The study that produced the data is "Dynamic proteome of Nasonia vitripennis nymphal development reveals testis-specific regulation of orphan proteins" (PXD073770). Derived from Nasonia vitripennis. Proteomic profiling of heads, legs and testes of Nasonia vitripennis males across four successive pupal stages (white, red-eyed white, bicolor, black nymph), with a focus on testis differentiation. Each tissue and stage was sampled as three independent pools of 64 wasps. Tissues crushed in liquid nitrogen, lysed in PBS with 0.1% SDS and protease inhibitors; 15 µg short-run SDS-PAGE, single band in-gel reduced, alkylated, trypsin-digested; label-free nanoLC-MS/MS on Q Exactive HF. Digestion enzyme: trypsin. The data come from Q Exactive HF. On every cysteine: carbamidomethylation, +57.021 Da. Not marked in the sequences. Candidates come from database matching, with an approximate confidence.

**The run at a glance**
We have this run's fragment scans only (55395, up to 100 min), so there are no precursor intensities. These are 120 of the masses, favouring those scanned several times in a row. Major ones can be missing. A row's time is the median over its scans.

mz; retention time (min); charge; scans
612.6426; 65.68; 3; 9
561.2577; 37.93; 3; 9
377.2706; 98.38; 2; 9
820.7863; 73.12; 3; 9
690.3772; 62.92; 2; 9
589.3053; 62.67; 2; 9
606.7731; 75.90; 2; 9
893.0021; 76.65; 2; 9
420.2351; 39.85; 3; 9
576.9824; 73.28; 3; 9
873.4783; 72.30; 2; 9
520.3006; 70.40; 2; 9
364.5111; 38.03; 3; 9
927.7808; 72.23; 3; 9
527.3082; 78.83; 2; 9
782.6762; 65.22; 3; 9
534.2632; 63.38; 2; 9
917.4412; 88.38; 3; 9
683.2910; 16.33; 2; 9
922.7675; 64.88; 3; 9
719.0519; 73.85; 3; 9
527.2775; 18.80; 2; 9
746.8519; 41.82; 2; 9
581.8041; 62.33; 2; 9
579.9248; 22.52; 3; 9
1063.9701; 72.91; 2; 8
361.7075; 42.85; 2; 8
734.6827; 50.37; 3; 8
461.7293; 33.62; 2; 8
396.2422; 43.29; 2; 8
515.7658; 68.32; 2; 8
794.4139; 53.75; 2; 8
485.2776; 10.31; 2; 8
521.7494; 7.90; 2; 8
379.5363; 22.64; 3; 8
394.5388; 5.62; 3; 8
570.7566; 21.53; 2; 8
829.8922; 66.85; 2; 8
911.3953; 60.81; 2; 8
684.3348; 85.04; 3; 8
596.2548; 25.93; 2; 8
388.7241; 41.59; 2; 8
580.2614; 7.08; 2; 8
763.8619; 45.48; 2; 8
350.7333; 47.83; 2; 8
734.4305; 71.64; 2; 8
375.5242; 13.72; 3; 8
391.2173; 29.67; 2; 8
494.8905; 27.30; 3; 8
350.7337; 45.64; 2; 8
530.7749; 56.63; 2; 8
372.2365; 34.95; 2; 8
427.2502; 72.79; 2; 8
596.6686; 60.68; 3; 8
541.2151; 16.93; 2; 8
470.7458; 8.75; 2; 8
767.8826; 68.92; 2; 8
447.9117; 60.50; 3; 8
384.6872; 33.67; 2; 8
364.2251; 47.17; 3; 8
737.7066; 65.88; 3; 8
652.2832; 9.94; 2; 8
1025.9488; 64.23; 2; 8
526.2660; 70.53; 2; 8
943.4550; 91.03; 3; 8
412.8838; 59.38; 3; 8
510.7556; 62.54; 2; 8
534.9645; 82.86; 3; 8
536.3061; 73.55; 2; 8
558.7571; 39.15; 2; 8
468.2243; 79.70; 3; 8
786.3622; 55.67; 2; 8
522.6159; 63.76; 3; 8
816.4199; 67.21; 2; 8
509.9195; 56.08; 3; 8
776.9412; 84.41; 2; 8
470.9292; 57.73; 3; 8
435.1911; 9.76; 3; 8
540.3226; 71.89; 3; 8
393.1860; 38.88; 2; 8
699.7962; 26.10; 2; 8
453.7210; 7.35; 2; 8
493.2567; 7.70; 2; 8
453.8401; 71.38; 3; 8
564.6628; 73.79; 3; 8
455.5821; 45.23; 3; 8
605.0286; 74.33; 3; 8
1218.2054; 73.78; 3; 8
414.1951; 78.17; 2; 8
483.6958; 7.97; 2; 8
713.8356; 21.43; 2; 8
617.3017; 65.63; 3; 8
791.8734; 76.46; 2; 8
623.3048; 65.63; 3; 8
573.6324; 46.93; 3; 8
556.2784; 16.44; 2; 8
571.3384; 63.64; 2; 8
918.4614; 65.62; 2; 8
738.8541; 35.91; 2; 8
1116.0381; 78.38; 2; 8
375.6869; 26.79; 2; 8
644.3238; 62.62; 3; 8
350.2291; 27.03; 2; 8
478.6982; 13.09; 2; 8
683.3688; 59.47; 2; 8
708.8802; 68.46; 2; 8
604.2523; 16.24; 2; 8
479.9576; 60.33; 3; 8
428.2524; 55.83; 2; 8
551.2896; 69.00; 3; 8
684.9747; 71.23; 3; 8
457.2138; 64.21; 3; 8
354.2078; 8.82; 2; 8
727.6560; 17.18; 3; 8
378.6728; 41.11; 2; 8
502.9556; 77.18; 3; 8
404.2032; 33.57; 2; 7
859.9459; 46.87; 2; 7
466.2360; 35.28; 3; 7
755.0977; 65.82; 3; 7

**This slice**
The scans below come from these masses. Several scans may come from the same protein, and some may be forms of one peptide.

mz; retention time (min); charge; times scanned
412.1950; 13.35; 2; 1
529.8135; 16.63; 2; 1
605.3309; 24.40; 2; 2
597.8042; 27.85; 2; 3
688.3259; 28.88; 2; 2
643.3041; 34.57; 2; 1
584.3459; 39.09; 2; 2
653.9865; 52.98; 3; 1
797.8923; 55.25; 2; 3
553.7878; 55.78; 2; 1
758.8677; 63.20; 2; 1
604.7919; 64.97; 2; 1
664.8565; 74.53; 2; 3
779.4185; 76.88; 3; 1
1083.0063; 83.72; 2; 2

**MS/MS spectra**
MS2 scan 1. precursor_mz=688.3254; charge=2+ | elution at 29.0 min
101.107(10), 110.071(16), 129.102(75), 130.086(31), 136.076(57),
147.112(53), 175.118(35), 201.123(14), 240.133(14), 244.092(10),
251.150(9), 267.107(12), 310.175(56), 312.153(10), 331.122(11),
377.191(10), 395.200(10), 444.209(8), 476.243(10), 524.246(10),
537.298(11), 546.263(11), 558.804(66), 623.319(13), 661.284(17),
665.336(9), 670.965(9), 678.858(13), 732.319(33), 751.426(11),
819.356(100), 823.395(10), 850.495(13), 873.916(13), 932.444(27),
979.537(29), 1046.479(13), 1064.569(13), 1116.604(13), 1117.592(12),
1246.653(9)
Interpretation: LSENLSADQGADR
ID confidence: 0.99
Identified fragments: y1 = 175.118, b2 = 201.123, internal-GAD = 244.092, b3-18 = 312.153, internal-SEN = 331.122, b4 = 444.209, y5 = 546.263, y6 = 661.284, y7 = 732.319, y8 = 819.356, y9 = 932.444, y10 = 1046.479
Apparently also in the isolation window: KEHEVTINLYK (2+, m/z 687.38): y1 = 147.112, y2 = 310.175, b3 = 395.200, b4 = 524.246, y4 = 537.298, y7 = 850.495, y8 = 979.537, b9 = 1064.569, y9 = 1116.604

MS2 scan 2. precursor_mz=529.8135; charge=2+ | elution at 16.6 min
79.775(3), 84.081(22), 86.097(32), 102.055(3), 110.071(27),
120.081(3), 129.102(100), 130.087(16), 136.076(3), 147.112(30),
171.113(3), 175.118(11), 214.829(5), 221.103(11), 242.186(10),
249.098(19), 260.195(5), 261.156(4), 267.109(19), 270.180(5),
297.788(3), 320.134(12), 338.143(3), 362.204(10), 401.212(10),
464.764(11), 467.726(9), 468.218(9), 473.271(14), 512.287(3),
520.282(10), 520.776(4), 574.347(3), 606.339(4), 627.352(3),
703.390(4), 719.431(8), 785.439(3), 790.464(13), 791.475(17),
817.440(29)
Interpretation: LKNELVTNK
ID confidence: 0.99
Identified fragments: immonium K-17 = 84.081, immonium L/I = 86.097, immonium E = 102.055, y1-18 = 129.102, y1-17 = 130.087, y1 = 147.112, b2 = 242.186, y2 = 261.156, y3 = 362.204, y8-17^2 = 464.764, y8^2 = 473.271, y5 = 574.347, y6 = 703.390, y7 = 817.440

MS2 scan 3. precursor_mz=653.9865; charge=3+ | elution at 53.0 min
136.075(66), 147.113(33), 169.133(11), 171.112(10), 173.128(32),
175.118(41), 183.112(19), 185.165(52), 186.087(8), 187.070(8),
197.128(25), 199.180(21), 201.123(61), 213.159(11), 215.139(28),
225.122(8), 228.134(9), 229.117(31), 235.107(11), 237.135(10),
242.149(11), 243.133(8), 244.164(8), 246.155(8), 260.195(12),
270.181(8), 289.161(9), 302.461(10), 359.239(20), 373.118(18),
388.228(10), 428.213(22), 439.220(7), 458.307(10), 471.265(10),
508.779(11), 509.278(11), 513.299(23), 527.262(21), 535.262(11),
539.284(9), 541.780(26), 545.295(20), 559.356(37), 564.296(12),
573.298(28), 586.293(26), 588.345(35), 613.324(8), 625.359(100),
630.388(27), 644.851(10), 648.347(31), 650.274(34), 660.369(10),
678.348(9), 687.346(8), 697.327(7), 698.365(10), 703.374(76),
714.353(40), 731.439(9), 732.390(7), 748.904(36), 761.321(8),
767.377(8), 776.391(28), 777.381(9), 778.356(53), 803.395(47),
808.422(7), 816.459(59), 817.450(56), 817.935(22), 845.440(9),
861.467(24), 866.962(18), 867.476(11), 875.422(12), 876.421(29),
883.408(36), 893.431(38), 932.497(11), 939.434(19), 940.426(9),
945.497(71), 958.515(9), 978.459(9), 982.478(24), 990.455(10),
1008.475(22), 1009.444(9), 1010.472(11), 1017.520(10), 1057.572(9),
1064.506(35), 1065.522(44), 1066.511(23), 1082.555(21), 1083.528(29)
Interpretation: LEFHPCVVTVQDM[Oxidation]AAAR
ID confidence: 0.99
Identified fragments: y1 = 175.118, a2 = 215.139, b2-18 = 225.122, b2 = 243.133, y2 = 246.155, y4 = 388.228, y5-64 = 471.265, b4 = 527.262, y5 = 535.262, y6-64 = 586.293, y7-64 = 714.353, y7-17 = 761.321, y7 = 778.356, b7 = 883.408, b16^2 = 893.431, y9 = 978.459, b8 = 982.478, b9-18 = 1065.522, b9 = 1083.528

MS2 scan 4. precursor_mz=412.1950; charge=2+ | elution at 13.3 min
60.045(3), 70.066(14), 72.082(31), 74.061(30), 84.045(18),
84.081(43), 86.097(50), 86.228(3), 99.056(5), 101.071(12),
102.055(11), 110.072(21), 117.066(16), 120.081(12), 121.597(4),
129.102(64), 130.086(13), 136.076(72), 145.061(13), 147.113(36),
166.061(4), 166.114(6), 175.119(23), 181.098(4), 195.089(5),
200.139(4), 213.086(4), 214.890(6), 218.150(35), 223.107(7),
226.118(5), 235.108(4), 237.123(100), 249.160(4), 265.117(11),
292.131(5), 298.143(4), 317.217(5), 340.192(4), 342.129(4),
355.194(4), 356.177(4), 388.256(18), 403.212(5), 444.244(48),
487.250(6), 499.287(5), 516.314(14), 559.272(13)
Interpretation: TYDPEAK
ID confidence: 0.98
Identified fragments: immonium P = 70.066, a1 = 74.061, immonium E-18 = 84.045, immonium K-17 = 84.081, immonium E = 102.055, y1-18 = 129.102, y1-17 = 130.086, immonium Y = 136.076, y1 = 147.113, y2-18 = 200.139, internal-DP = 213.086, y2 = 218.150, a2 = 237.123, b2 = 265.117, internal-DPE = 342.129, y4 = 444.244, y5 = 559.272

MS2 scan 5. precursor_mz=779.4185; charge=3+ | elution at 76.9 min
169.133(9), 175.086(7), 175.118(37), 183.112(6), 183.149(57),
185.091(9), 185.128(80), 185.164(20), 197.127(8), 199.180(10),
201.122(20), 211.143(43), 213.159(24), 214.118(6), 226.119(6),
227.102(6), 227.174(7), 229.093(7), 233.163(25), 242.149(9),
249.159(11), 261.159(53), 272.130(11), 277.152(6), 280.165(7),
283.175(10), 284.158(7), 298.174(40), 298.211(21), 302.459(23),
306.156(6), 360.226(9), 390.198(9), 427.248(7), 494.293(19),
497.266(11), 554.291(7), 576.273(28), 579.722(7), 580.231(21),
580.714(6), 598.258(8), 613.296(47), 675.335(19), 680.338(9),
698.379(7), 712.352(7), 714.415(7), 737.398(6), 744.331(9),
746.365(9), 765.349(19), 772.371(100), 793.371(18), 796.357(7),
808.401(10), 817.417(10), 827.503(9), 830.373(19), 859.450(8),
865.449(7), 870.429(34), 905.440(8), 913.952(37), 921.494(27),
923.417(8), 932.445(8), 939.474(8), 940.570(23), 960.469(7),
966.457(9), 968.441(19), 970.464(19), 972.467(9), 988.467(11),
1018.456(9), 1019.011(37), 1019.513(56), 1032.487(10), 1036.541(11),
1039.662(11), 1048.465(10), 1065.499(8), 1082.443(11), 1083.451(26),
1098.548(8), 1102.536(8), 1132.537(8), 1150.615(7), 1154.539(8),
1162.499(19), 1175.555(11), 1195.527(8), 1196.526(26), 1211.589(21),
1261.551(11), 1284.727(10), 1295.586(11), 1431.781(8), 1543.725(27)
Interpretation: ALLPLSPVPGKVDDDAAVWNEK picked at isotope +2
ID confidence: 0.99
Identified fragments: b2 = 185.128, internal-AAV = 242.149, internal-PLS-18 = 280.165, internal-PGK = 283.175, internal-SPV = 284.158, internal-PLS = 298.174, b3 = 298.211, y3 = 390.198, internal-PLSPV = 494.293, internal-PGKVD = 497.266, y4 = 576.273, y5 = 675.335, y14^2 = 772.371, y7 = 817.417, y16^2 = 870.429, y17-17^2 = 905.440, y17^2 = 913.952, y8 = 932.445, y19^2 = 1019.011, y19^2 isotope = 1019.513, y10 = 1162.499, y11 = 1261.551, y14 = 1543.725

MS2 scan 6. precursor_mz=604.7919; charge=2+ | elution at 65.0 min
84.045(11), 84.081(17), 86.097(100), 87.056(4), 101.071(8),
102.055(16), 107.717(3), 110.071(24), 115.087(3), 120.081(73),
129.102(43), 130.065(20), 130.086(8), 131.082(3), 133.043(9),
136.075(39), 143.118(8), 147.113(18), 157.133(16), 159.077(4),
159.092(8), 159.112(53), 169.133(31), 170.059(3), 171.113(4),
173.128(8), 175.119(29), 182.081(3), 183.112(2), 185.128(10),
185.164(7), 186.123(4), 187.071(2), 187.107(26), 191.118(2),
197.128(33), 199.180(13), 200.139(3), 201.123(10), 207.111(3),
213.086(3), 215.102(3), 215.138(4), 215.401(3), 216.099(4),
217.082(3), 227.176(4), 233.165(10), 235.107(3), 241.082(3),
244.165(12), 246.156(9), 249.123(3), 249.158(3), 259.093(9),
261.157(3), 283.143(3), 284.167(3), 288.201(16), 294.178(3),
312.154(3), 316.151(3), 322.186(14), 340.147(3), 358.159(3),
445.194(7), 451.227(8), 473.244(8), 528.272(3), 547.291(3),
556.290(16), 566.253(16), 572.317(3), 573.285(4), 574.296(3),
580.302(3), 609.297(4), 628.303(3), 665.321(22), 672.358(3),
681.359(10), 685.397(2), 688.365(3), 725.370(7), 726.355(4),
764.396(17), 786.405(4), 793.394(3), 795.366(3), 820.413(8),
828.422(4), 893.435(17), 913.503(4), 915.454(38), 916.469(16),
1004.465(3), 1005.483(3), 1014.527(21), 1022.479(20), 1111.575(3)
Interpretation: SVEEVVDEFR
ID confidence: 0.99
Identified fragments: immonium E-18 = 84.045, immonium E = 102.055, immonium F = 120.081, a2 = 159.112, y1 = 175.119, b2 = 187.107, b3 = 316.151, y2 = 322.186, internal-VEE-18 = 340.147, internal-VEE = 358.159, b4 = 445.194, y3 = 451.227, y4 = 566.253, y5 = 665.321, y6 = 764.396, y7 = 893.435, y8-18 = 1004.465, y8 = 1022.479

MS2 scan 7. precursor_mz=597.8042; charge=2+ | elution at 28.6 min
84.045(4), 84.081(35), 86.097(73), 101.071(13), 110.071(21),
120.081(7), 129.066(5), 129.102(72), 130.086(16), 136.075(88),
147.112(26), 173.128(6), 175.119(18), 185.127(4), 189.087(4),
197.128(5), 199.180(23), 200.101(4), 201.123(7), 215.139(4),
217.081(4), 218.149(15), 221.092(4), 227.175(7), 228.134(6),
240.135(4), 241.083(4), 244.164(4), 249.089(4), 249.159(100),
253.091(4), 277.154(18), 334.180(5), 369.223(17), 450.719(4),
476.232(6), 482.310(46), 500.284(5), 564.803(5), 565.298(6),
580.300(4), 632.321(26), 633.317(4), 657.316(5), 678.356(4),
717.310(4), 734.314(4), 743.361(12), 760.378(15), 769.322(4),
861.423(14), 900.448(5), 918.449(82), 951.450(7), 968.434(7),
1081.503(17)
Interpretation: LYGTQGVEEAK
ID confidence: 0.99
Identified fragments: immonium E-18 = 84.045, immonium K-17 = 84.081, immonium L/I = 86.097, immonium Q = 101.071, y1-18 = 129.102, y1-17 = 130.086, immonium Y = 136.075, y1 = 147.112, y2-17 = 201.123, y2 = 218.149, internal-YG = 221.092, a2 = 249.159, b2 = 277.154, b3 = 334.180, y9-18^2 = 450.719, y4 = 476.232, y6 = 632.321, y7-17 = 743.361, y7 = 760.378, y8 = 861.423, y9-18 = 900.448, y9 = 918.449, y10 = 1081.503

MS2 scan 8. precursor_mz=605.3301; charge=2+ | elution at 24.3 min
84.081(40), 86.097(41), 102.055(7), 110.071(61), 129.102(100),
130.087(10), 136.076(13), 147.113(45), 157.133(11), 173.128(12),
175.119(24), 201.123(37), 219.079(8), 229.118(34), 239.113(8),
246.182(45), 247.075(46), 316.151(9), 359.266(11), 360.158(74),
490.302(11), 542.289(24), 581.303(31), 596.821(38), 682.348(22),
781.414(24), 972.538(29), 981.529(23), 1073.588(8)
Interpretation: VESLVTPEAHK
ID confidence: 0.99
Identified fragments: immonium K-17 = 84.081, immonium L/I = 86.097, immonium E = 102.055, immonium H = 110.071, y1-18 = 129.102, y1-17 = 130.087, y1 = 147.113, a2 = 201.123, b2 = 229.118, b3 = 316.151, y5 = 581.303, parent-17^2 = 596.821, y6 = 682.348, y7 = 781.414, y9 = 981.529

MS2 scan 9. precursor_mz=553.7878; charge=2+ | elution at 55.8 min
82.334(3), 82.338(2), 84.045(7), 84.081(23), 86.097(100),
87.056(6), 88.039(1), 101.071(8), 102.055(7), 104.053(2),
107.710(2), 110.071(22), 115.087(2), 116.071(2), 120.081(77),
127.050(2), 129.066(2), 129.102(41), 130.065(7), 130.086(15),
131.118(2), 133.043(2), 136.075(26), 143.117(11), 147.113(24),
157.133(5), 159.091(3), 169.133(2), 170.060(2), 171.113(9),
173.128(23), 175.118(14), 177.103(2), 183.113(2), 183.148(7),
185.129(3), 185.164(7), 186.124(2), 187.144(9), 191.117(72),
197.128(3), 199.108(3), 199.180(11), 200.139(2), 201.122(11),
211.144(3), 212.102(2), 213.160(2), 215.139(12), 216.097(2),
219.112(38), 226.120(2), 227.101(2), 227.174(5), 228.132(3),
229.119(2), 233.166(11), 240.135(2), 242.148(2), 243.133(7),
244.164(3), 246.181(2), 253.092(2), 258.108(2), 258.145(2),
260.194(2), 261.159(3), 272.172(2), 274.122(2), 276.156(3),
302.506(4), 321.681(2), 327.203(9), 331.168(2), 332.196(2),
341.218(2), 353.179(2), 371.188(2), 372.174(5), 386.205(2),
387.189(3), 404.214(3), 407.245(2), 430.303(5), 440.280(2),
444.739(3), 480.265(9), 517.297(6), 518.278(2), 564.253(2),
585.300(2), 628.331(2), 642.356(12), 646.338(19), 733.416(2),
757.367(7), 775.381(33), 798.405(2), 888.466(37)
Interpretation: AFLEELQEK
ID confidence: 0.99
Identified fragments: immonium E-18 = 84.045, immonium K-17 = 84.081, immonium L/I = 86.097, immonium Q = 101.071, immonium E = 102.055, immonium F = 120.081, y1-18 = 129.102, y1-17 = 130.086, y1 = 147.113, a2 = 191.117, internal-LE-28 = 215.139, b2 = 219.112, internal-FL-28 = 233.166, internal-LQ = 242.148, internal-LE = 243.133, internal-QE = 258.108, y2-18 = 258.145, internal-FL = 261.159, y2 = 276.156, b3 = 332.196, internal-LEE = 372.174, y3-18 = 386.205, y3-17 = 387.189, y3 = 404.214, y7^2 = 444.739, y4 = 517.297, y5-18 = 628.331, y5 = 646.338, y6-18 = 757.367, y6 = 775.381, y7 = 888.466

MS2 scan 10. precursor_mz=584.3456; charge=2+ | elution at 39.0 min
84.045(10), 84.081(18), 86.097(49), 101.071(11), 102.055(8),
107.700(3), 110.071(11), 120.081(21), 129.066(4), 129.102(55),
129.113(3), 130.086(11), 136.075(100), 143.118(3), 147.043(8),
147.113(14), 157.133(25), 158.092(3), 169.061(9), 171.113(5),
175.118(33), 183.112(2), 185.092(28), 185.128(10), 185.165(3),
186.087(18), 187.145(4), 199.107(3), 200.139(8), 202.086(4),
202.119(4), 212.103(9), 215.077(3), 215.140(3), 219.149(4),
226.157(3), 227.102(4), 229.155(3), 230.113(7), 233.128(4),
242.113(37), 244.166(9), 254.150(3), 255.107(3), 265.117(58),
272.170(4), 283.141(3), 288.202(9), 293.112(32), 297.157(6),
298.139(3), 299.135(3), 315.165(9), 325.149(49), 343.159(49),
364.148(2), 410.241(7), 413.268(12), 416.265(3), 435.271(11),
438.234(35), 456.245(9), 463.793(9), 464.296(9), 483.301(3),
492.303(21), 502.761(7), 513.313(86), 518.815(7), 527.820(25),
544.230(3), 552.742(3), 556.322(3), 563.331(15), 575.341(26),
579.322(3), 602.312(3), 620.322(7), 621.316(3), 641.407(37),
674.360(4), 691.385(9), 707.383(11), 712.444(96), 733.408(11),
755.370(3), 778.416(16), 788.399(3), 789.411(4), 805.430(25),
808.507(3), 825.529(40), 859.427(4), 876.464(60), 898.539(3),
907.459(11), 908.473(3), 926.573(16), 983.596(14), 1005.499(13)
Interpretation: [Acetyl]-AAGTIAKPQLR
ID confidence: 0.99
Identified fragments: immonium Q-17 = 84.045, immonium K-17 = 84.081, immonium L/I = 86.097, immonium Q = 101.071, internal-AG = 129.066, immonium R = 129.113, internal-IA-28 = 157.133, y1-17 = 158.092, y1 = 175.118, b2 = 185.092, internal-IA = 185.128, internal-TI-28 = 187.145, internal-AK = 200.139, internal-AGT-18 = 212.103, internal-TI = 215.140, internal-AGT = 230.113, b3 = 242.113, y2 = 288.202, a4 = 315.165, b4-18 = 325.149, b4 = 343.159, y7^2 = 413.268, y3 = 416.265, b5-18 = 438.234, b5 = 456.245, y8^2 = 463.793, y8^2 isotope = 464.296, y9-18^2 = 483.301, y9^2 = 492.303, y4 = 513.313, y10-18^2 = 518.815, y10^2 = 527.820, parent-18^2 = 575.341, y5 = 641.407, y6 = 712.444, y7-17 = 808.507, y7 = 825.529, y8 = 926.573, y9 = 983.596
Apparently also in the isolation window: YEANQQFLR (2+, m/z 584.79): b2 = 293.112, b3 = 364.148, y3 = 435.271, y4 = 563.331, y5 = 691.385, y6 = 805.430, y7 = 876.464

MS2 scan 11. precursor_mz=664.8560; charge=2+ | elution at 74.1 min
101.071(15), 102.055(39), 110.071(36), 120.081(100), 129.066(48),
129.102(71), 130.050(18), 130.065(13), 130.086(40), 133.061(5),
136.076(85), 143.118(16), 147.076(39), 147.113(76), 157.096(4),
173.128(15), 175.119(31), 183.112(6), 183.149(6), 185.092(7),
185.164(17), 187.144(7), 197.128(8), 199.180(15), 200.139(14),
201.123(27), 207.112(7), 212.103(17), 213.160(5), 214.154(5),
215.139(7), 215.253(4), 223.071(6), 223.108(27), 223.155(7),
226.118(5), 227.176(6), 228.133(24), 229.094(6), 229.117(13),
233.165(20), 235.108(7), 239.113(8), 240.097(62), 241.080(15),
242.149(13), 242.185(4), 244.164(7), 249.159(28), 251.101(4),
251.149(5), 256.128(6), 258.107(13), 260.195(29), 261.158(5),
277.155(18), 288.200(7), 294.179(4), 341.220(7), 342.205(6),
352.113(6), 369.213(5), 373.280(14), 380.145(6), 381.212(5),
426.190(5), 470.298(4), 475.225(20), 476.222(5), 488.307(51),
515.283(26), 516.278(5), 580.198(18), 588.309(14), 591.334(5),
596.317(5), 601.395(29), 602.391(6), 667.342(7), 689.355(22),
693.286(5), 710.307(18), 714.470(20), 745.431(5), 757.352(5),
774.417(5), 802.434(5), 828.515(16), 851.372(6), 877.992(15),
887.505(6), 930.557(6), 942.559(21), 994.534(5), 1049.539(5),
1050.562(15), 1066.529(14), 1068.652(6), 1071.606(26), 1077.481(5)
Interpretation: EQENNLIDLIK
ID confidence: 0.99
Identified fragments: immonium Q = 101.071, a1 = 102.055, y1-18 = 129.102, y1-17 = 130.086, y1 = 147.113, b2-18 = 240.097, b2-17 = 241.080, y2-18 = 242.185, b2 = 258.107, y2 = 260.195, internal-NLI = 341.220, y3 = 373.280, y4-18 = 470.298, y4 = 488.307, y10-18^2 = 591.334, y5 = 601.395, b6-18 = 710.307, y6 = 714.470, y7 = 828.515, y8 = 942.559, y9 = 1071.606

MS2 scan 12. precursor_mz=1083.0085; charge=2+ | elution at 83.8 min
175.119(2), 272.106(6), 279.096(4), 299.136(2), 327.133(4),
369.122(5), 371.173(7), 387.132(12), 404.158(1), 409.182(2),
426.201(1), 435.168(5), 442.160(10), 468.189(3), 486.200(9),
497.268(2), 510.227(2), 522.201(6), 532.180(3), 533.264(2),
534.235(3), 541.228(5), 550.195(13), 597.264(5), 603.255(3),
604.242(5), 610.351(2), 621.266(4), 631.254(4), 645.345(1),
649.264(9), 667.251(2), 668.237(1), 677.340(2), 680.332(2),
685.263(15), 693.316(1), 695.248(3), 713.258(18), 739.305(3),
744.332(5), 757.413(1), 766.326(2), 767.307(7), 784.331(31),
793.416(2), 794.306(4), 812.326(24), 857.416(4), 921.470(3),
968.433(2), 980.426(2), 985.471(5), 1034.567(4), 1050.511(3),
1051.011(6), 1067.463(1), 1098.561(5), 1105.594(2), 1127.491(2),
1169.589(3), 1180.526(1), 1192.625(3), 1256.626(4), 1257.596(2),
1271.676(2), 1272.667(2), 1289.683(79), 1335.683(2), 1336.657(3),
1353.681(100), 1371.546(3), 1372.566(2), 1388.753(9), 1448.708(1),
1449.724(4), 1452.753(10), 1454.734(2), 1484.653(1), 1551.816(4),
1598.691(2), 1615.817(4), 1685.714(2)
Interpretation: no peptide assigned

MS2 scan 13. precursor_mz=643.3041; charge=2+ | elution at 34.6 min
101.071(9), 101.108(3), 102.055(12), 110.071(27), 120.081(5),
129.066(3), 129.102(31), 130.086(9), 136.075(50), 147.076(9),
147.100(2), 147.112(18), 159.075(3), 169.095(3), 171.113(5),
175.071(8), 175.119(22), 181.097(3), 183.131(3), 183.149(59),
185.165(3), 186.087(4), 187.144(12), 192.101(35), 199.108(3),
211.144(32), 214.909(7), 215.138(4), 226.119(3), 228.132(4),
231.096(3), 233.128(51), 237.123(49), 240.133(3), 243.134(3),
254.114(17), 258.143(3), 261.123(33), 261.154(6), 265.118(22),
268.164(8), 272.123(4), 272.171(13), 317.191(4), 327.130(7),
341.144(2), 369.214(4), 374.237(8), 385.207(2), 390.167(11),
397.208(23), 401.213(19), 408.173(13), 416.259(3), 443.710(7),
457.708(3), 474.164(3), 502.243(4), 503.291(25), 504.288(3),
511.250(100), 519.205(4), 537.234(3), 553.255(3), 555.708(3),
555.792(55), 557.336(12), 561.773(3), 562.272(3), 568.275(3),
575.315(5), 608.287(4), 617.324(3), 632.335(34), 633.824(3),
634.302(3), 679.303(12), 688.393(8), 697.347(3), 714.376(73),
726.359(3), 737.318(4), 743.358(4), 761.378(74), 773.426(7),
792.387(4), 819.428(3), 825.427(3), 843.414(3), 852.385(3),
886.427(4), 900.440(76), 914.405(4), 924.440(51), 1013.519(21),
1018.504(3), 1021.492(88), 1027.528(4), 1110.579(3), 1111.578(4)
Interpretation: YTPYEESVAAR
ID confidence: 0.99
Identified fragments: immonium E = 102.055, immonium Y = 136.075, y1 = 175.119, a2 = 237.123, internal-SVA-18 = 240.133, internal-SVA = 258.143, b2 = 265.118, y3 = 317.191, internal-PYE = 390.167, y4 = 416.259, y9-18^2 = 502.243, y5 = 503.291, y9^2 = 511.250, internal-PYEE = 519.205, y10-17^2 = 553.255, y10^2 = 561.773, y10^2 isotope = 562.272, y6 = 632.335, parent-18^2 = 634.302, y7 = 761.378, y8 = 924.440, y9 = 1021.492
Apparently also in the isolation window: SSPLGEPNENLK (2+, m/z 642.83): y1 = 147.112, b2 = 175.071, b3 = 272.123, y3 = 374.237, b4 = 385.207, y5 = 617.324, y6 = 714.376, y7 = 843.414, y8 = 900.440, y9 = 1013.519, y10 = 1110.579

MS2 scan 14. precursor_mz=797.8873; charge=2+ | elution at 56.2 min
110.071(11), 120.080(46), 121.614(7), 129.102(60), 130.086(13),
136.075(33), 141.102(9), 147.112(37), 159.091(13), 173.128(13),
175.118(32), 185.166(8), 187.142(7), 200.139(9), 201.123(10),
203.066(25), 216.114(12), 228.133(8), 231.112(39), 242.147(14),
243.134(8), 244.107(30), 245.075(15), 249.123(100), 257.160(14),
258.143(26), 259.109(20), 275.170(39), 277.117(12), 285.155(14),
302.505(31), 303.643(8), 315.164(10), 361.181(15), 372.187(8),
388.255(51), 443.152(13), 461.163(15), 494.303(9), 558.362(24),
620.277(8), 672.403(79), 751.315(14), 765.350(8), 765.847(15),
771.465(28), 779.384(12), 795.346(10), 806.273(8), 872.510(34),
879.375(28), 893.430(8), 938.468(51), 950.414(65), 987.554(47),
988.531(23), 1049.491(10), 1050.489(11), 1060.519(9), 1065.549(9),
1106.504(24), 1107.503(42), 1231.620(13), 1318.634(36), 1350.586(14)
Interpretation: EFSDEDTVNGIIQK
ID confidence: 0.99
Identified fragments: immonium F = 120.080, y1-18 = 129.102, y1-17 = 130.086, y1 = 147.112, internal-TV-28 = 173.128, internal-TV = 201.123, internal-SD = 203.066, internal-IQ = 242.147, internal-DE = 245.075, a2 = 249.123, y2-18 = 257.160, y2-17 = 258.143, b2-18 = 259.109, y2 = 275.170, b2 = 277.117, internal-NGI = 285.155, internal-TVN = 315.164, internal-TVNG = 372.187, y3 = 388.255, b4-18 = 461.163, y5 = 558.362, y6 = 672.403, y7 = 771.465, b7-18 = 806.273, y8 = 872.510, y9 = 987.554, y11 = 1231.620, y12 = 1318.634

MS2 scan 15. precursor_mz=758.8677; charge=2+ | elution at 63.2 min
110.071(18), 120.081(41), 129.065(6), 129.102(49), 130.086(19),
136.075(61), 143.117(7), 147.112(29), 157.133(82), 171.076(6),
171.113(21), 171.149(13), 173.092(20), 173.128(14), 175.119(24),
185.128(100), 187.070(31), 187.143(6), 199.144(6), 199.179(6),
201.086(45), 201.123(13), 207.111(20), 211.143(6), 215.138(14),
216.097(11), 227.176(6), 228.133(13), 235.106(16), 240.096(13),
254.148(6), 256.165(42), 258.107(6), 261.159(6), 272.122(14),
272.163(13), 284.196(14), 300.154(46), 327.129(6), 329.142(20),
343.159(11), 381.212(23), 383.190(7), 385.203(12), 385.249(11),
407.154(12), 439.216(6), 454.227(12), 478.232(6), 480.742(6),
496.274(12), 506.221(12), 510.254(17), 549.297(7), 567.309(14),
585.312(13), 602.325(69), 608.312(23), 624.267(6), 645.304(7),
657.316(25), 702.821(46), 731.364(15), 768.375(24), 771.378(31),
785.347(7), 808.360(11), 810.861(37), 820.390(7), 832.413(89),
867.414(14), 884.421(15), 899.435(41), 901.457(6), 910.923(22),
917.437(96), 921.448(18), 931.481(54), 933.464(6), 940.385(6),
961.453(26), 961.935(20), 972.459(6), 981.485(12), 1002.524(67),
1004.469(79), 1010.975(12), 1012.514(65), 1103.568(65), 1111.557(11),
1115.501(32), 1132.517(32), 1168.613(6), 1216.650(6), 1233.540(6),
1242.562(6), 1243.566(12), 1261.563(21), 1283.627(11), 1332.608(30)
Interpretation: ALAEQSPYFESFK
ID confidence: 0.99
Identified fragments: immonium F = 120.081, y1-18 = 129.102, y1-17 = 130.086, immonium Y = 136.075, y1 = 147.112, a2 = 157.133, b2 = 185.128, b3 = 256.165, internal-AEQ = 329.142, y3 = 381.212, b4 = 385.203, y4 = 510.254, internal-PYFES = 624.267, y5 = 657.316, y6 = 820.390, y7-18 = 899.435, y7 = 917.437, y8 = 1004.469, y9-17 = 1115.501, y9 = 1132.517, y10-18 = 1243.566, y10 = 1261.563, y11 = 1332.608
Apparently also in the isolation window: EGLLTAVTEPATTGR (2+, m/z 758.41): y1 = 175.119, b2 = 187.070, b3 = 300.154, y6 = 602.325, y7 = 731.364, y8 = 832.413, y9 = 931.481, y10 = 1002.524, y11 = 1103.568, y12 = 1216.650

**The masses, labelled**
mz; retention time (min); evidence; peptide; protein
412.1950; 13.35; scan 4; TYDPEAK; Mitochondrial cytochrome c oxidase subunit VIc/VIIs domain-containing protein (A0A7M7Q6D6)
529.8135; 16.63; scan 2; LKNELVTNK; Sugar phosphate phosphatase (A0A7M7G664)
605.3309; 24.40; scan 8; VESLVTPEAHK; DDHD domain-containing protein (A0A7M7GF13)
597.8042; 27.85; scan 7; LYGTQGVEEAK; Sugar phosphate phosphatase (A0A7M7G664)
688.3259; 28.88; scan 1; LSENLSADQGADR; Heat shock protein 75 kDa, mitochondrial (A0A7M7Q761)
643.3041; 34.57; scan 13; YTPYEESVAAR; DDHD domain-containing protein (A0A7M7GF13)
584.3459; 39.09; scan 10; [Acetyl]-AAGTIAKPQLR; Mitochondrial cytochrome c oxidase subunit VIc/VIIs domain-containing protein (A0A7M7Q6D6)
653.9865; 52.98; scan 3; LEFHPCVVTVQDM[Oxidation]AAAR; Heat shock protein 75 kDa, mitochondrial (A0A7M7Q761)
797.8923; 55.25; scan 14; EFSDEDTVNGIIQK; Heat shock protein 75 kDa, mitochondrial (A0A7M7Q761)
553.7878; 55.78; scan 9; AFLEELQEK; Heat shock protein 75 kDa, mitochondrial (A0A7M7Q761)
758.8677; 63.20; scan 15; ALAEQSPYFESFK; Heat shock protein 75 kDa, mitochondrial (A0A7M7Q761)
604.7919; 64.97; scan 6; SVEEVVDEFR; DDHD domain-containing protein (A0A7M7GF13)
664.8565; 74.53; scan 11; EQENNLIDLIK; Sugar phosphate phosphatase (A0A7M7G664)
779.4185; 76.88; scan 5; ALLPLSPVPGKVDDDAAVWNEK picked at isotope +2; Sugar phosphate phosphatase (A0A7M7G664)
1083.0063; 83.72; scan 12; unknown; -

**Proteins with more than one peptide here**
- Scans 1, 3, 9, 14 and 15: 5 peptides of Heat shock protein 75 kDa, mitochondrial (A0A7M7Q761). These scans cover residues 130-142, 185-193, 268-281, 511-523 and 603-619 of its 714 residues.
- Scans 2, 5, 7 and 11: 4 peptides of Sugar phosphate phosphatase (100121092, A0A7M7G664). These scans cover residues 65-75, 84-114 and 194-204 of its 456 residues.
- Scans 4 and 10: 2 peptides of Mitochondrial cytochrome c oxidase subunit VIc/VIIs domain-containing protein (A0A7M7Q6D6). These scans cover residues 2-12 and 55-61 of its 79 residues.
- Scans 6, 8 and 13: 3 peptides of DDHD domain-containing protein (A0A7M7GF13). These scans cover residues 820-830, 938-947 and 1186-1196 of its 1407 residues.